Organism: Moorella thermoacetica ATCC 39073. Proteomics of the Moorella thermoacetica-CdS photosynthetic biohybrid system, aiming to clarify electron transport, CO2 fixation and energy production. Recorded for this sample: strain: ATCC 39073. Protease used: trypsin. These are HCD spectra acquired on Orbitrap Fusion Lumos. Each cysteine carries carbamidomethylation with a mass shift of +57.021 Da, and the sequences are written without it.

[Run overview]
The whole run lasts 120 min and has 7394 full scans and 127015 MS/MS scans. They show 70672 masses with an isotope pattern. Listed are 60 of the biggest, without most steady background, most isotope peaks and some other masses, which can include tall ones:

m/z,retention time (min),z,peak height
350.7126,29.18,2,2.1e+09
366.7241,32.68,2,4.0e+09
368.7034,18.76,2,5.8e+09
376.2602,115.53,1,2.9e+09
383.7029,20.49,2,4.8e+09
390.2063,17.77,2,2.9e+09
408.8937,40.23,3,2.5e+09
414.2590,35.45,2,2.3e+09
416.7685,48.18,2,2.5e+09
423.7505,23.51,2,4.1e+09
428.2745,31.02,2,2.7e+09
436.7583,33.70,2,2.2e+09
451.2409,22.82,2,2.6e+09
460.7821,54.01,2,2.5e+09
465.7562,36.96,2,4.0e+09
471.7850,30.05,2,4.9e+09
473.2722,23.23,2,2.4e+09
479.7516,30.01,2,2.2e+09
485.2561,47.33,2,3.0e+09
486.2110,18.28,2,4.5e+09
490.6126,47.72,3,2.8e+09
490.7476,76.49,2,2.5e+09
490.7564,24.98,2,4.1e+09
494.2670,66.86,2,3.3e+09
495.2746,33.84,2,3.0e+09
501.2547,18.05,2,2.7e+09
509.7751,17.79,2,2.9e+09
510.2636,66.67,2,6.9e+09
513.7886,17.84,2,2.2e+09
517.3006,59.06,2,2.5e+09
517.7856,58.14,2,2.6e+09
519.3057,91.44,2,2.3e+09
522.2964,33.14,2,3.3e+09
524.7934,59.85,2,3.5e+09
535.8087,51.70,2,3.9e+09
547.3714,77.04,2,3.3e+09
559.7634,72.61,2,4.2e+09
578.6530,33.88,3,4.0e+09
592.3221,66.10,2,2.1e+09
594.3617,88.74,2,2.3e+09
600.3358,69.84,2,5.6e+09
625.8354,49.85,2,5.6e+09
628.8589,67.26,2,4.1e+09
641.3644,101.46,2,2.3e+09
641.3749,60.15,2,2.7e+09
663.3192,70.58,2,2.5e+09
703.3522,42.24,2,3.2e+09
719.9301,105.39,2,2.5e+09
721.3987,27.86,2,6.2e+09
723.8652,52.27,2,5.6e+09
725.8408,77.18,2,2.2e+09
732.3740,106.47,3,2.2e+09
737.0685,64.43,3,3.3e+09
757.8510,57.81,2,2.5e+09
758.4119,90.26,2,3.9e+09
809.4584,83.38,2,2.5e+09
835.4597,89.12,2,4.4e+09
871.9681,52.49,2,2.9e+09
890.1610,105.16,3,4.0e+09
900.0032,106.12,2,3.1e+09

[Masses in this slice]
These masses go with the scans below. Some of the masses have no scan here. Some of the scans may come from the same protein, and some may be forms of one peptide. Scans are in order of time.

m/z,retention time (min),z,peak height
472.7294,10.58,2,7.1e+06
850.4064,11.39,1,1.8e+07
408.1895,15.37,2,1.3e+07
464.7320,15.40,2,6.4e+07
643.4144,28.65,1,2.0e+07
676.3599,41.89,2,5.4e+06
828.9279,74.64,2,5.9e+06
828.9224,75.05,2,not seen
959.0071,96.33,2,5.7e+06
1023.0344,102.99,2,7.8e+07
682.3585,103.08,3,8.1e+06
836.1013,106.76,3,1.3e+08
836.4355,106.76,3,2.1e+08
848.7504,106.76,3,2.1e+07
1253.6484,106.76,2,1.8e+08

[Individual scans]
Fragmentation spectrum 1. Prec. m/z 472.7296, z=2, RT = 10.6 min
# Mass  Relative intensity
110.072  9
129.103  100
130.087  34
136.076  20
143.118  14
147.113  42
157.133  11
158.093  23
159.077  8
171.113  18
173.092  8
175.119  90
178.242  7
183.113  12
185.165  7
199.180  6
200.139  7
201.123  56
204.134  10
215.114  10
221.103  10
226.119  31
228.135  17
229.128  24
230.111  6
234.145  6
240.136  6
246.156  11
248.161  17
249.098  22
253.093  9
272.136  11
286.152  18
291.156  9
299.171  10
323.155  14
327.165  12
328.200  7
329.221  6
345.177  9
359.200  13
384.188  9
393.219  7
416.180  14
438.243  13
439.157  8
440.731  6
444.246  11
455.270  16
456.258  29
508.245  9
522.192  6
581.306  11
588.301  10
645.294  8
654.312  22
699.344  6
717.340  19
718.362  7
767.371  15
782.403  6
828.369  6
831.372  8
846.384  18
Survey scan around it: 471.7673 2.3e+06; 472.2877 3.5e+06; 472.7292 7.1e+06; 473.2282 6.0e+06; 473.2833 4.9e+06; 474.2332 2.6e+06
Leading candidate: LGEHDM[Oxidation]VK, very strong, 99%
Protein: Carbon monoxide dehydrogenase/acetyl-CoA synthase subunit alpha (P27988)
Assigned peaks:
| m/z | ion |
|---|---|
| 147.113 | y1 +K |
| 393.219 | y3 +M[Oxidation]V |
| 508.245 | y4 +D |
| 645.294 | y5 +H |
| 323.155 | y5²⁺ |
| 831.372 | y7 +GE |
| 416.180 | y7²⁺ |
| 171.113 | b2 +LG |
| 129.103 | y1-H2O |
| 130.087 | y1-NH3 |
| 329.221 | y3-CH4SO |
| 444.246 | y4-CH4SO |
| 581.306 | y5-CH4SO |
| 291.156 | y5-CH4SO²⁺ |
| 767.371 | y7-CH4SO |
| 384.188 | y7-CH4SO²⁺ |
| 143.118 | a2 |
| 440.731 | parent-CH4SO²⁺ |
| 110.072 | Imm-H |

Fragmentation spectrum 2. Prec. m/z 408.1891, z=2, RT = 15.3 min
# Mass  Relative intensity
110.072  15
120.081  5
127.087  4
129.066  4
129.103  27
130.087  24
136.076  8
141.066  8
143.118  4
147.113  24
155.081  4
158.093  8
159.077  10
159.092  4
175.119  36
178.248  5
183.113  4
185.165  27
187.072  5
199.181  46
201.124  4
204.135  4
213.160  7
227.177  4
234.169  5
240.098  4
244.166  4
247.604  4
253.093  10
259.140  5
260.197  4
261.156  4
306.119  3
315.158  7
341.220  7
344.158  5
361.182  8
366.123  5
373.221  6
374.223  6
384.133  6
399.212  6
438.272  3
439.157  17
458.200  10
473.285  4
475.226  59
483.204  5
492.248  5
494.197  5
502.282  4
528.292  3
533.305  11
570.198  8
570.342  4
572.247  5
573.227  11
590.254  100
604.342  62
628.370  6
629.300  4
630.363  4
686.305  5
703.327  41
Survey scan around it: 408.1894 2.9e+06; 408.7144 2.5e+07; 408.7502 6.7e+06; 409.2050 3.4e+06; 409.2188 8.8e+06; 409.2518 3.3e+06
Leading candidate: GEHDMVK, very strong, 98%
Protein: Carbon monoxide dehydrogenase/acetyl-CoA synthase subunit alpha (P27988)
Assigned peaks:
| m/z | ion |
|---|---|
| 147.113 | y1 +K |
| 492.248 | y4 +DMV |
| 315.158 | y5²⁺ +H |
| 187.072 | b2 +GE |
| 439.157 | b4 +HD |
| 570.198 | b5 +M |
| 129.103 | y1-H2O |
| 130.087 | y1-NH3 |
| 475.226 | y4-NH3 |
| 306.119 | b3-H2O |
| 159.077 | a2 |
| 384.133 | int HDM |
| 483.204 | int HDMV |
| 110.072 | Imm-H |

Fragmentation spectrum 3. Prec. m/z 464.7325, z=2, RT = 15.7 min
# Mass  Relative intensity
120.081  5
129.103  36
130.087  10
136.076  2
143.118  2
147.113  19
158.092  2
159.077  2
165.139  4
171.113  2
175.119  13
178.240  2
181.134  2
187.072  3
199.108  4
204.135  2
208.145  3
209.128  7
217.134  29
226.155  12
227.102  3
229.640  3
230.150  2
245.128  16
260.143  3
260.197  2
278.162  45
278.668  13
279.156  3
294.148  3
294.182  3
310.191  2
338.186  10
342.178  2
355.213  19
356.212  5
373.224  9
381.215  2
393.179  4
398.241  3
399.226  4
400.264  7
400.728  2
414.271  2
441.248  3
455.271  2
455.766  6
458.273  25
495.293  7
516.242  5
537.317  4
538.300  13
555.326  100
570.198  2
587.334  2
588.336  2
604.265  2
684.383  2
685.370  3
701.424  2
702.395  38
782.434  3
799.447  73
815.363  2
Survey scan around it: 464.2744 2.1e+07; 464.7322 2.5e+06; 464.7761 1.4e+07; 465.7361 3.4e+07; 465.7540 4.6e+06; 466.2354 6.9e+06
Leading candidate: unknown

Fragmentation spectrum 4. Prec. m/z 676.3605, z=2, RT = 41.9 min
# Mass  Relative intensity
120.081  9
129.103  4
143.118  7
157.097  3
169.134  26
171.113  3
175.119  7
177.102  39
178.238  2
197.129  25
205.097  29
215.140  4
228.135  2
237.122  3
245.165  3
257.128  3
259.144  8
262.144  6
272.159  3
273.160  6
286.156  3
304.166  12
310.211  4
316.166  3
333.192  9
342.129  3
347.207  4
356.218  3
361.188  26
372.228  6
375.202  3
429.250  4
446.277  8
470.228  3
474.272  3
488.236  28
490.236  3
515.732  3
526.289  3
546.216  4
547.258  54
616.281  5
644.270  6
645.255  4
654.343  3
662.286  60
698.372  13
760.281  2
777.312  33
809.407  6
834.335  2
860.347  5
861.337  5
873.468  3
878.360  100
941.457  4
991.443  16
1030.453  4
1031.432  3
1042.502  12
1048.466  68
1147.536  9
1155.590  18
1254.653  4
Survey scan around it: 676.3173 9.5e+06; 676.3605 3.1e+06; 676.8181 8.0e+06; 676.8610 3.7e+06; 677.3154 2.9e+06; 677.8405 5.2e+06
Leading candidate: PVITDQPLPEDK, very strong, 99%
Protein: Carbon monoxide dehydrogenase/acetyl-CoA synthase subunit alpha (P27988)
Assigned peaks:
| m/z | ion |
|---|---|
| 262.144 | y2 +DK |
| 488.236 | y4 +PE |
| 698.372 | y6 +PL |
| 941.457 | y8 +DQ |
| 1042.502 | y9 +T |
| 1155.590 | y10 +I |
| 1254.653 | y11 +V |
| 197.129 | b2 +PV |
| 310.211 | b3 +I |
| 526.289 | b5 +TD |
| 654.343 | b6 +Q |
| 129.103 | y1-H2O |
| 470.228 | y4-H2O |
| 809.407 | y7-NH3 |
| 169.134 | a2 |
| 342.129 | int PED |

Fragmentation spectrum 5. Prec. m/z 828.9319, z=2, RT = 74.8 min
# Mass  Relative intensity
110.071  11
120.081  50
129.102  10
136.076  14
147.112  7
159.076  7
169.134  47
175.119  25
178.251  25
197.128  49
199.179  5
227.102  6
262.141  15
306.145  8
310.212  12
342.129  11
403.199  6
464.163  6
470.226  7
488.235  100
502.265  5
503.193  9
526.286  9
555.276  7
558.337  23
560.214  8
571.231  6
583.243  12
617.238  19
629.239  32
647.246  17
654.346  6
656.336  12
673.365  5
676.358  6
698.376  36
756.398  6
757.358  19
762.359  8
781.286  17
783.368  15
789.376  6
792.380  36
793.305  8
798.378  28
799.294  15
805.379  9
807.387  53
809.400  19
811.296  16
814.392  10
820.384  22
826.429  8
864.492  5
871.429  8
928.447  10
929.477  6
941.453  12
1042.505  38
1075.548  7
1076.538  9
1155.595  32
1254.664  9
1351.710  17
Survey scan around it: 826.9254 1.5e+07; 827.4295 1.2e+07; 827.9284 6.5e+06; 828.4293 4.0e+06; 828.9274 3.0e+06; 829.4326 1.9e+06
Compared with scan 4, this peptide measures about 305.14 Da heavier. Shared peaks include scan 4's y2, y4, y6, y8, y9, y10 and y11. Shifted by that mass: scan 4's b2 to 502.265 (b5 here).
Leading candidate: TGFPVITDQPLPEDK, very strong, 99%
Protein: Carbon monoxide dehydrogenase/acetyl-CoA synthase subunit alpha (P27988)
Assigned peaks:
| m/z | ion |
|---|---|
| 147.112 | y1 +K |
| 262.141 | y2 +D |
| 488.235 | y4 +PE |
| 698.376 | y6 +PL |
| 826.429 | y7 +Q |
| 941.453 | y8 +D |
| 1042.505 | y9 +T |
| 1155.595 | y10 +I |
| 1254.664 | y11 +V |
| 1351.710 | y12 +P |
| 676.358 | y12²⁺ |
| 159.076 | b2 +TG |
| 306.145 | b3 +F |
| 403.199 | b4 +P |
| 502.265 | b5 +V |
| 129.102 | y1-H2O |
| 470.226 | y4-H2O |
| 809.400 | y7-NH3 |
| 310.212 | int PVI |
| 342.129 | int PED |
| 526.286 | int PVITD |
| 654.346 | int PVITDQ |
| 120.081 | Imm-F |

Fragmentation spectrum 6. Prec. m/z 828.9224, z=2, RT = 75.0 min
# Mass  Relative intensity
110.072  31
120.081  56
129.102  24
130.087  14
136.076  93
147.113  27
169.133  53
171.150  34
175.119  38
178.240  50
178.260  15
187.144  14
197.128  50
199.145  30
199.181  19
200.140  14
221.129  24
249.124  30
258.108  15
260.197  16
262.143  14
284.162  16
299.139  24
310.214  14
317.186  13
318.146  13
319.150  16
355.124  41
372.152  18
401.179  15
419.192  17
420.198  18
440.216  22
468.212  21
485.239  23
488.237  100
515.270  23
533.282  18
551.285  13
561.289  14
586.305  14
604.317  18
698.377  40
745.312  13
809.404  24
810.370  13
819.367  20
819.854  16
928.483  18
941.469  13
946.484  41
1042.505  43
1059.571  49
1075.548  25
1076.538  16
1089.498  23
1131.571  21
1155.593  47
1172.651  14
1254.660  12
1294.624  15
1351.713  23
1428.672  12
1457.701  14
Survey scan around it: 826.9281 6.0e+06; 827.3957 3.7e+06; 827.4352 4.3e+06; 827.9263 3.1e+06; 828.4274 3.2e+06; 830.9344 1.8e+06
Same precursor as scan 5 and at about the same time. Shared peaks include that scan's y2, y4, y6, y8, y9, y10, y11 and y12.
Leading candidate: TGFPVITDQPLPEDK, strong, 90%
Protein: Carbon monoxide dehydrogenase/acetyl-CoA synthase subunit alpha (P27988)
Assigned peaks:
| m/z | ion |
|---|---|
| 147.113 | y1 +K |
| 262.143 | y2 +D |
| 488.237 | y4 +PE |
| 698.377 | y6 +PL |
| 941.469 | y8 +DQ |
| 1042.505 | y9 +T |
| 1155.593 | y10 +I |
| 1254.660 | y11 +V |
| 1351.713 | y12 +P |
| 129.102 | y1-H2O |
| 130.087 | y1-NH3 |
| 809.404 | y7-NH3 |
| 310.214 | int PVI |
| 120.081 | Imm-F |

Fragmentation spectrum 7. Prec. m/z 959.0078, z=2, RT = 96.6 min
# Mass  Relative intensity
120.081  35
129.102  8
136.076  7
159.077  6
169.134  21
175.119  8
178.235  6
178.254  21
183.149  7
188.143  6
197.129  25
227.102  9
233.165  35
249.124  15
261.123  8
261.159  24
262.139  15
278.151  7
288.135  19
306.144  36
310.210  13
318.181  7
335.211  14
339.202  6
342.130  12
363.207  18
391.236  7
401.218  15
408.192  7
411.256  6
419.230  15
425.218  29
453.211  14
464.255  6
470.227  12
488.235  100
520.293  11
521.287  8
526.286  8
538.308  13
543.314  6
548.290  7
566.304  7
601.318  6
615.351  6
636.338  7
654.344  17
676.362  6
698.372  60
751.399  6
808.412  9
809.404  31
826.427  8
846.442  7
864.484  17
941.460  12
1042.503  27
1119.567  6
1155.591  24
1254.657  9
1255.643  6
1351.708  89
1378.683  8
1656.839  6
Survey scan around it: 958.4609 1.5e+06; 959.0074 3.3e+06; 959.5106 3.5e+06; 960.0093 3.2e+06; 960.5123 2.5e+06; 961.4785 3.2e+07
Against scan 5, this peptide measures about 260.15 Da heavier. Shared peaks include scan 5's y6, y7, y8, y9, y10, y11, y12 and y12²⁺. Shifted by that mass: scan 5's b2 to 419.230 (b4 here), b3 to 566.304 (b5 here).
Leading candidate: IFTGFPVITDQPLPEDK, very strong, 98%
Protein: Carbon monoxide dehydrogenase/acetyl-CoA synthase subunit alpha (P27988)
Assigned peaks:
| m/z | ion |
|---|---|
| 262.139 | y2 +DK |
| 488.235 | y4 +PE |
| 601.318 | y5 +L |
| 698.372 | y6 +P |
| 826.427 | y7 +Q |
| 941.460 | y8 +D |
| 1042.503 | y9 +T |
| 1155.591 | y10 +I |
| 1254.657 | y11 +V |
| 1351.708 | y12 +P |
| 676.362 | y12²⁺ |
| 1656.839 | y15 +TGF |
| 261.159 | b2 +IF |
| 419.230 | b4 +TG |
| 566.304 | b5 +F |
| 129.102 | y1-H2O |
| 470.227 | y4-H2O |
| 808.412 | y7-H2O |
| 809.404 | y7-NH3 |
| 401.218 | b4-H2O |
| 548.290 | b5-H2O |
| 233.165 | a2 |
| 391.236 | a4 |
| 159.077 | int TG |
| 169.134 | int PV-CO |
| 197.129 | int PV |
| 227.102 | int PE |
| 249.124 | int FT |
| 288.135 | int FTG-H2O |
| 306.144 | int FTG |
| 310.210 | int PVI |
| 339.202 | int QPL |
| 342.130 | int PED |
| 453.211 | int FTGF |
| 526.286 | int PVITD |
| 654.344 | int PVITDQ |
| 120.081 | Imm-F |

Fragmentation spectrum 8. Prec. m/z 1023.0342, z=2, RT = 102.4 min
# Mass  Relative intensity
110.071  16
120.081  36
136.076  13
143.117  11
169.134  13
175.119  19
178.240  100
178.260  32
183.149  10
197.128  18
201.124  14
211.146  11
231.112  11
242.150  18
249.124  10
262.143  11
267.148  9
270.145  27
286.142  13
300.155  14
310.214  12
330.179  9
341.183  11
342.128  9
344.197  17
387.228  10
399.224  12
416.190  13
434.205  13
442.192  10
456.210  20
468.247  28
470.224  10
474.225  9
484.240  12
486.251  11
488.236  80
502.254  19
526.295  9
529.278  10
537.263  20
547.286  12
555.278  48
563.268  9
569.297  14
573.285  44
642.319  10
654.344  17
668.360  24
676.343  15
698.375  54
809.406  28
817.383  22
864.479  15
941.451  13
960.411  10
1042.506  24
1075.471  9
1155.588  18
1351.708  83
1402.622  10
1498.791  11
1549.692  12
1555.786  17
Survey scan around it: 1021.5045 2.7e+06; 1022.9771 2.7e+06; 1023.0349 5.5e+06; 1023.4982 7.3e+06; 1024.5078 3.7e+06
Against scan 7, this peptide measures about 128.05 Da heavier. Recurring here: scan 7's y2, y4, y6, y8, y9, y10 and y12. Shifted by that mass: that scan's b4 to 547.286 (b6 here).
Leading candidate: GAIFTGFPVITDQPLPEDK, very strong, 99%
Protein: Carbon monoxide dehydrogenase/acetyl-CoA synthase subunit alpha (P27988)
Assigned peaks:
| m/z | ion |
|---|---|
| 262.143 | y2 +DK |
| 488.236 | y4 +PE |
| 698.375 | y6 +PL |
| 941.451 | y8 +DQ |
| 1042.506 | y9 +T |
| 1155.588 | y10 +I |
| 1351.708 | y12 +PV |
| 1498.791 | y13 +F |
| 1555.786 | y14 +G |
| 242.150 | b3 +GAI |
| 547.286 | b6 +FTG |
| 470.224 | y4-H2O |
| 809.406 | y7-NH3 |
| 569.297 | y10-H2O²⁺ |
| 529.278 | b6-H2O |
| 676.343 | b7-H2O |
| 310.214 | int PVI |
| 342.128 | int PED |
| 344.197 | int FPV |
| 442.192 | int TDQP |
| 654.344 | int PVITDQ |
| 120.081 | Imm-F |

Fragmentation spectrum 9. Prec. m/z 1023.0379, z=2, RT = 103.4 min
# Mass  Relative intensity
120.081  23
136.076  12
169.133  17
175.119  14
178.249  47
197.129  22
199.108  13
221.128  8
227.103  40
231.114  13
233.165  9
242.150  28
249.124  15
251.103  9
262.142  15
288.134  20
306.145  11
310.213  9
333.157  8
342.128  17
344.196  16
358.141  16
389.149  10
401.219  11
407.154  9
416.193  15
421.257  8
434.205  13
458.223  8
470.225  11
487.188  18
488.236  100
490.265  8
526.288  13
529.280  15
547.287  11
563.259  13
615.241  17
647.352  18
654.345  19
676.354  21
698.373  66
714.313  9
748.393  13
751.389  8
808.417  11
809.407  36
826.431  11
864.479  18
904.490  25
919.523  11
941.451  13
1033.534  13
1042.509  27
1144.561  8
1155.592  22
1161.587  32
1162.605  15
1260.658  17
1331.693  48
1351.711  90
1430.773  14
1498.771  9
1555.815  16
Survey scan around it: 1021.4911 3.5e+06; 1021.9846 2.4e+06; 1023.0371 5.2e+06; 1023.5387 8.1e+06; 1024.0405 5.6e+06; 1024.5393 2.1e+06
Same precursor as scan 8. Recurring here: that scan's y4, y6, y8, y9, y10, y12, y13 and y14.
Leading candidate: GAIFTGFPVITDQPLPEDK, very strong, 99%
Protein: Carbon monoxide dehydrogenase/acetyl-CoA synthase subunit alpha (P27988)
Assigned peaks:
| m/z | ion |
|---|---|
| 262.142 | y2 +DK |
| 488.236 | y4 +PE |
| 698.373 | y6 +PL |
| 826.431 | y7 +Q |
| 941.451 | y8 +D |
| 1042.509 | y9 +T |
| 1155.592 | y10 +I |
| 1351.711 | y12 +PV |
| 676.354 | y12²⁺ |
| 1498.771 | y13 +F |
| 1555.815 | y14 +G |
| 242.150 | b3 +GAI |
| 490.265 | b5 +FT |
| 547.287 | b6 +G |
| 470.225 | y4-H2O |
| 808.417 | y7-H2O |
| 809.407 | y7-NH3 |
| 529.280 | b6-H2O |
| 169.133 | int PV-CO |
| 197.129 | int PV |
| 199.108 | int PE-CO |
| 221.128 | int FT-CO |
| 227.103 | int PE |
| 231.114 | int FT-H2O |
| 249.124 | int FT |
| 288.134 | int FTG-H2O |
| 306.145 | int FTG |
| 310.213 | int PVI |
| 342.128 | int PED |
| 344.196 | int FPV |
| 401.219 | int GFPV |
| 458.223 | int ITDQ |
| 526.288 | int PVITD |
| 654.345 | int PVITDQ |
| 120.081 | Imm-F |

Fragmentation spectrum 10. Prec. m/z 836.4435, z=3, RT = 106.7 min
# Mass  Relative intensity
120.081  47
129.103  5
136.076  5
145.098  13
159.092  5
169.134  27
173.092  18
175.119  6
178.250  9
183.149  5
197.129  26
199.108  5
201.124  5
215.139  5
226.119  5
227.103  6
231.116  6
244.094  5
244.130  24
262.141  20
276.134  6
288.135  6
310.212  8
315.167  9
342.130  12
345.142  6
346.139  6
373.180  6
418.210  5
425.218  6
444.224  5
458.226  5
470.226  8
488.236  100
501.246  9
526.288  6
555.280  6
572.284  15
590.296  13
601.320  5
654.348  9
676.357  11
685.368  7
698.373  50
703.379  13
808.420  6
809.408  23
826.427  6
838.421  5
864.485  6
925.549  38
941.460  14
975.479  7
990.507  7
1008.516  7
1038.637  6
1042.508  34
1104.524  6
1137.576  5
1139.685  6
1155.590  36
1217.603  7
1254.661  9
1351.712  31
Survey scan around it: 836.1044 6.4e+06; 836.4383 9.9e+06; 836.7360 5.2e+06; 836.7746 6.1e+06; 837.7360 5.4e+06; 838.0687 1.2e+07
Leading candidate: TAAAFGAIFTGFPVITDQPLPEDK isolated at M+1, strong, 90%
Protein: Carbon monoxide dehydrogenase/acetyl-CoA synthase subunit alpha (P27988)
Assigned peaks:
| m/z | ion |
|---|---|
| 262.141 | y2 +DK |
| 488.236 | y4 +PE |
| 601.320 | y5 +L |
| 698.373 | y6 +P |
| 826.427 | y7 +Q |
| 941.460 | y8 +D |
| 1042.508 | y9 +T |
| 1254.661 | y11 +VI |
| 676.357 | y12²⁺ +P |
| 173.092 | b2 +TA |
| 244.130 | b3 +A |
| 315.167 | b4 +A |
| 590.296 | b7 +FGA |
| 703.379 | b8 +I |
| 1008.516 | b11 +FTG |
| 1155.590 | b12 +F |
| 1351.712 | b14 +PV |
| 129.103 | y1-H2O |
| 470.226 | y4-H2O |
| 808.420 | y7-H2O |
| 809.408 | y7-NH3 |
| 226.119 | b3-H2O |
| 444.224 | b5-H2O |
| 501.246 | b6-H2O |
| 572.284 | b7-H2O |
| 685.368 | b8-H2O |
| 990.507 | b11-H2O |
| 1137.576 | b12-H2O |
| 145.098 | a2 |
| 169.134 | int PV-CO |
| 197.129 | int PV |
| 199.108 | int PE-CO |
| 215.139 | int IT |
| 227.103 | int PE |
| 244.094 | int DQ |
| 276.134 | int AFG |
| 310.212 | int PVI |
| 342.130 | int PED |
| 345.142 | int TDQ |
| 458.226 | int ITDQ |
| 526.288 | int PVITD |
| 654.348 | int PVITDQ |
| 120.081 | Imm-F |

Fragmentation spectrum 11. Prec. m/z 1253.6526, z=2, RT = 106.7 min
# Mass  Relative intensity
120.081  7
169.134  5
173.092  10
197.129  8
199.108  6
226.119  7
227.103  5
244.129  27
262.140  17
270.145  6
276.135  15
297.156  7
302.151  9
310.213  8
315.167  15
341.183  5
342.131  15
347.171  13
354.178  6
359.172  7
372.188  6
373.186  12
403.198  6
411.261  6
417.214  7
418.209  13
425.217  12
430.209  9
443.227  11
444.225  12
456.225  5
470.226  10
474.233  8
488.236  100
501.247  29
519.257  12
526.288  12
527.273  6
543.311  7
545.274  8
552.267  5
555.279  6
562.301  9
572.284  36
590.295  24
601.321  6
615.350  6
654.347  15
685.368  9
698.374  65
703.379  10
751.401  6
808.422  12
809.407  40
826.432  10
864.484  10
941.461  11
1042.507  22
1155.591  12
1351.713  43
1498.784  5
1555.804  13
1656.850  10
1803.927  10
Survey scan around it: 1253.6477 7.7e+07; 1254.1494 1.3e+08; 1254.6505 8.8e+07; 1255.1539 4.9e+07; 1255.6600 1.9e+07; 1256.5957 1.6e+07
Against scan 9, the neutral mass is about 461.23 Da heavier. Recurring here: that scan's y2, y4, y6, y7, y8, y9, y13 and y14. Moved by the same mass: scan 9's b3 to 703.379 (b8 here).
Leading candidate: TAAAFGAIFTGFPVITDQPLPEDK, very strong, 99%
Protein: Carbon monoxide dehydrogenase/acetyl-CoA synthase subunit alpha (P27988)
Assigned peaks:
| m/z | ion |
|---|---|
| 262.140 | y2 +DK |
| 488.236 | y4 +PE |
| 601.321 | y5 +L |
| 698.374 | y6 +P |
| 826.432 | y7 +Q |
| 941.461 | y8 +D |
| 1042.507 | y9 +T |
| 1498.784 | y13 |
| 1555.804 | y14 +G |
| 1656.850 | y15 +T |
| 1803.927 | y16 +F |
| 173.092 | b2 +TA |
| 244.129 | b3 +A |
| 315.167 | b4 +A |
| 519.257 | b6 +FG |
| 590.295 | b7 +A |
| 703.379 | b8 +I |
| 1155.591 | b12 |
| 1351.713 | b14 +PV |
| 470.226 | y4-H2O |
| 808.422 | y7-H2O |
| 809.407 | y7-NH3 |
| 226.119 | b3-H2O |
| 297.156 | b4-H2O |
| 444.225 | b5-H2O |
| 501.247 | b6-H2O |
| 572.284 | b7-H2O |
| 685.368 | b8-H2O |
| 562.301 | a7 |
| 169.134 | int PV-CO |
| 197.129 | int PV |
| 199.108 | int PE-CO |
| 227.103 | int PE |
| 276.135 | int AFG |
| 302.151 | int GFP |
| 310.213 | int PVI |
| 342.131 | int PED |
| 347.171 | int AAFG |
| 403.198 | int TGFP |
| 411.261 | int PVIT |
| 526.288 | int PVITD |
| 552.267 | int PLPED |
| 654.347 | int PVITDQ |
| 120.081 | Imm-F |

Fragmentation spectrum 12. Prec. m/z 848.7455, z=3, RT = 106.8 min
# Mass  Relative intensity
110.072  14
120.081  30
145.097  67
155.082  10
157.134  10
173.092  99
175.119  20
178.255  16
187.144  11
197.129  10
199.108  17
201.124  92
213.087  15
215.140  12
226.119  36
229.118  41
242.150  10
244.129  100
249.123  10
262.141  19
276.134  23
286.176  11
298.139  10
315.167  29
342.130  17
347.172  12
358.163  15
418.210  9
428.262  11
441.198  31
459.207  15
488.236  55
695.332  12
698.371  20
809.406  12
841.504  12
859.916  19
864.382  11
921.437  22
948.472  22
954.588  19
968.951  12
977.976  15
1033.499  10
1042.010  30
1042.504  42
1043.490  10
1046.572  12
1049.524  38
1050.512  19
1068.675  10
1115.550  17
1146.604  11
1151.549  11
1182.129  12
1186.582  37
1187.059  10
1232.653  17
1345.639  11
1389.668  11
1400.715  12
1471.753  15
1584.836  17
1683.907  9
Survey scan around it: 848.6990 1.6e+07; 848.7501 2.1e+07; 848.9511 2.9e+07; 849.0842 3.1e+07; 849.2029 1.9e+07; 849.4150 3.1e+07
Leading candidate: TAAAFGAIFTGFPVITDQPLPEDK, carrying a calcium ion in place of two protons (+37.947 Da) at an undetermined site, weak, 40%
Protein: Carbon monoxide dehydrogenase/acetyl-CoA synthase subunit alpha (P27988), if the peptide is right
Assigned peaks:
| m/z | ion |
|---|---|
| 262.141 | y2 +DK |
| 488.236 | y4 +PE |
| 698.371 | y6 +PL |
| 1389.668 | y12 |
| 695.332 | y12²⁺ |
| 921.437 | y16²⁺ |
| 977.976 | y17²⁺ +I |
| 1042.010 | y19²⁺ +GA |
| 1115.550 | y20²⁺ +F |
| 1186.582 | y22²⁺ +AA |
| 173.092 | b2 +TA |
| 244.129 | b3 +A |
| 315.167 | b4 +A |
| 809.406 | y7-NH3 |
| 1033.499 | y19-NH3²⁺ |
| 155.082 | b2-H2O |
| 226.119 | b3-H2O |
| 145.097 | a2 |
| 187.144 | int IT-CO |
| 197.129 | int PV |
| 215.140 | int IT |
| 242.150 | int GAI |
| 249.123 | int FT |
| 276.134 | int AFG |
| 342.130 | int PED |
| 347.172 | int AAFG |
| 120.081 | Imm-F |
| 1042.504 | y19²⁺ 13C |

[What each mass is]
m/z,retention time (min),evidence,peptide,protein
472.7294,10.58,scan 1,LGEHDM[Oxidation]VK,Carbon monoxide dehydrogenase/acetyl-CoA synthase subunit alpha (P27988)
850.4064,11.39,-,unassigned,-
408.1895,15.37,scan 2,GEHDMVK,Carbon monoxide dehydrogenase/acetyl-CoA synthase subunit alpha (P27988)
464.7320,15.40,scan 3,unassigned,-
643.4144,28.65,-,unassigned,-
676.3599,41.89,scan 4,PVITDQPLPEDK,Carbon monoxide dehydrogenase/acetyl-CoA synthase subunit alpha (P27988)
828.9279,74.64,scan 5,TGFPVITDQPLPEDK,Carbon monoxide dehydrogenase/acetyl-CoA synthase subunit alpha (P27988)
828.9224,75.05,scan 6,TGFPVITDQPLPEDK,Carbon monoxide dehydrogenase/acetyl-CoA synthase subunit alpha (P27988)
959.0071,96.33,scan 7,IFTGFPVITDQPLPEDK,Carbon monoxide dehydrogenase/acetyl-CoA synthase subunit alpha (P27988)
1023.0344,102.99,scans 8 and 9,GAIFTGFPVITDQPLPEDK,Carbon monoxide dehydrogenase/acetyl-CoA synthase subunit alpha (P27988)
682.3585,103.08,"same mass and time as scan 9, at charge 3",GAIFTGFPVITDQPLPEDK,Carbon monoxide dehydrogenase/acetyl-CoA synthase subunit alpha (P27988)
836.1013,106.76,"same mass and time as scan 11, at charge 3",TAAAFGAIFTGFPVITDQPLPEDK,Carbon monoxide dehydrogenase/acetyl-CoA synthase subunit alpha (P27988)
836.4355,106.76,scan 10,TAAAFGAIFTGFPVITDQPLPEDK isolated at M+1,Carbon monoxide dehydrogenase/acetyl-CoA synthase subunit alpha (P27988)
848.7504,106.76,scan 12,"TAAAFGAIFTGFPVITDQPLPEDK and a calcium ion in place of two protons (+37.947 Da), position not fixed by the fragments (only a guess)","Carbon monoxide dehydrogenase/acetyl-CoA synthase subunit alpha (P27988), if the peptide is right"
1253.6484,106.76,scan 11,TAAAFGAIFTGFPVITDQPLPEDK,Carbon monoxide dehydrogenase/acetyl-CoA synthase subunit alpha (P27988)

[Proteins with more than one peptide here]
- Scans 1, 2, 4, 5, 6, 7, 8, 9, 10 and 11: 7 peptides of Carbon monoxide dehydrogenase/acetyl-CoA synthase subunit alpha (P27988). These scans cover residues 255-286 of its 729 residues. Scan 12 may belong here too.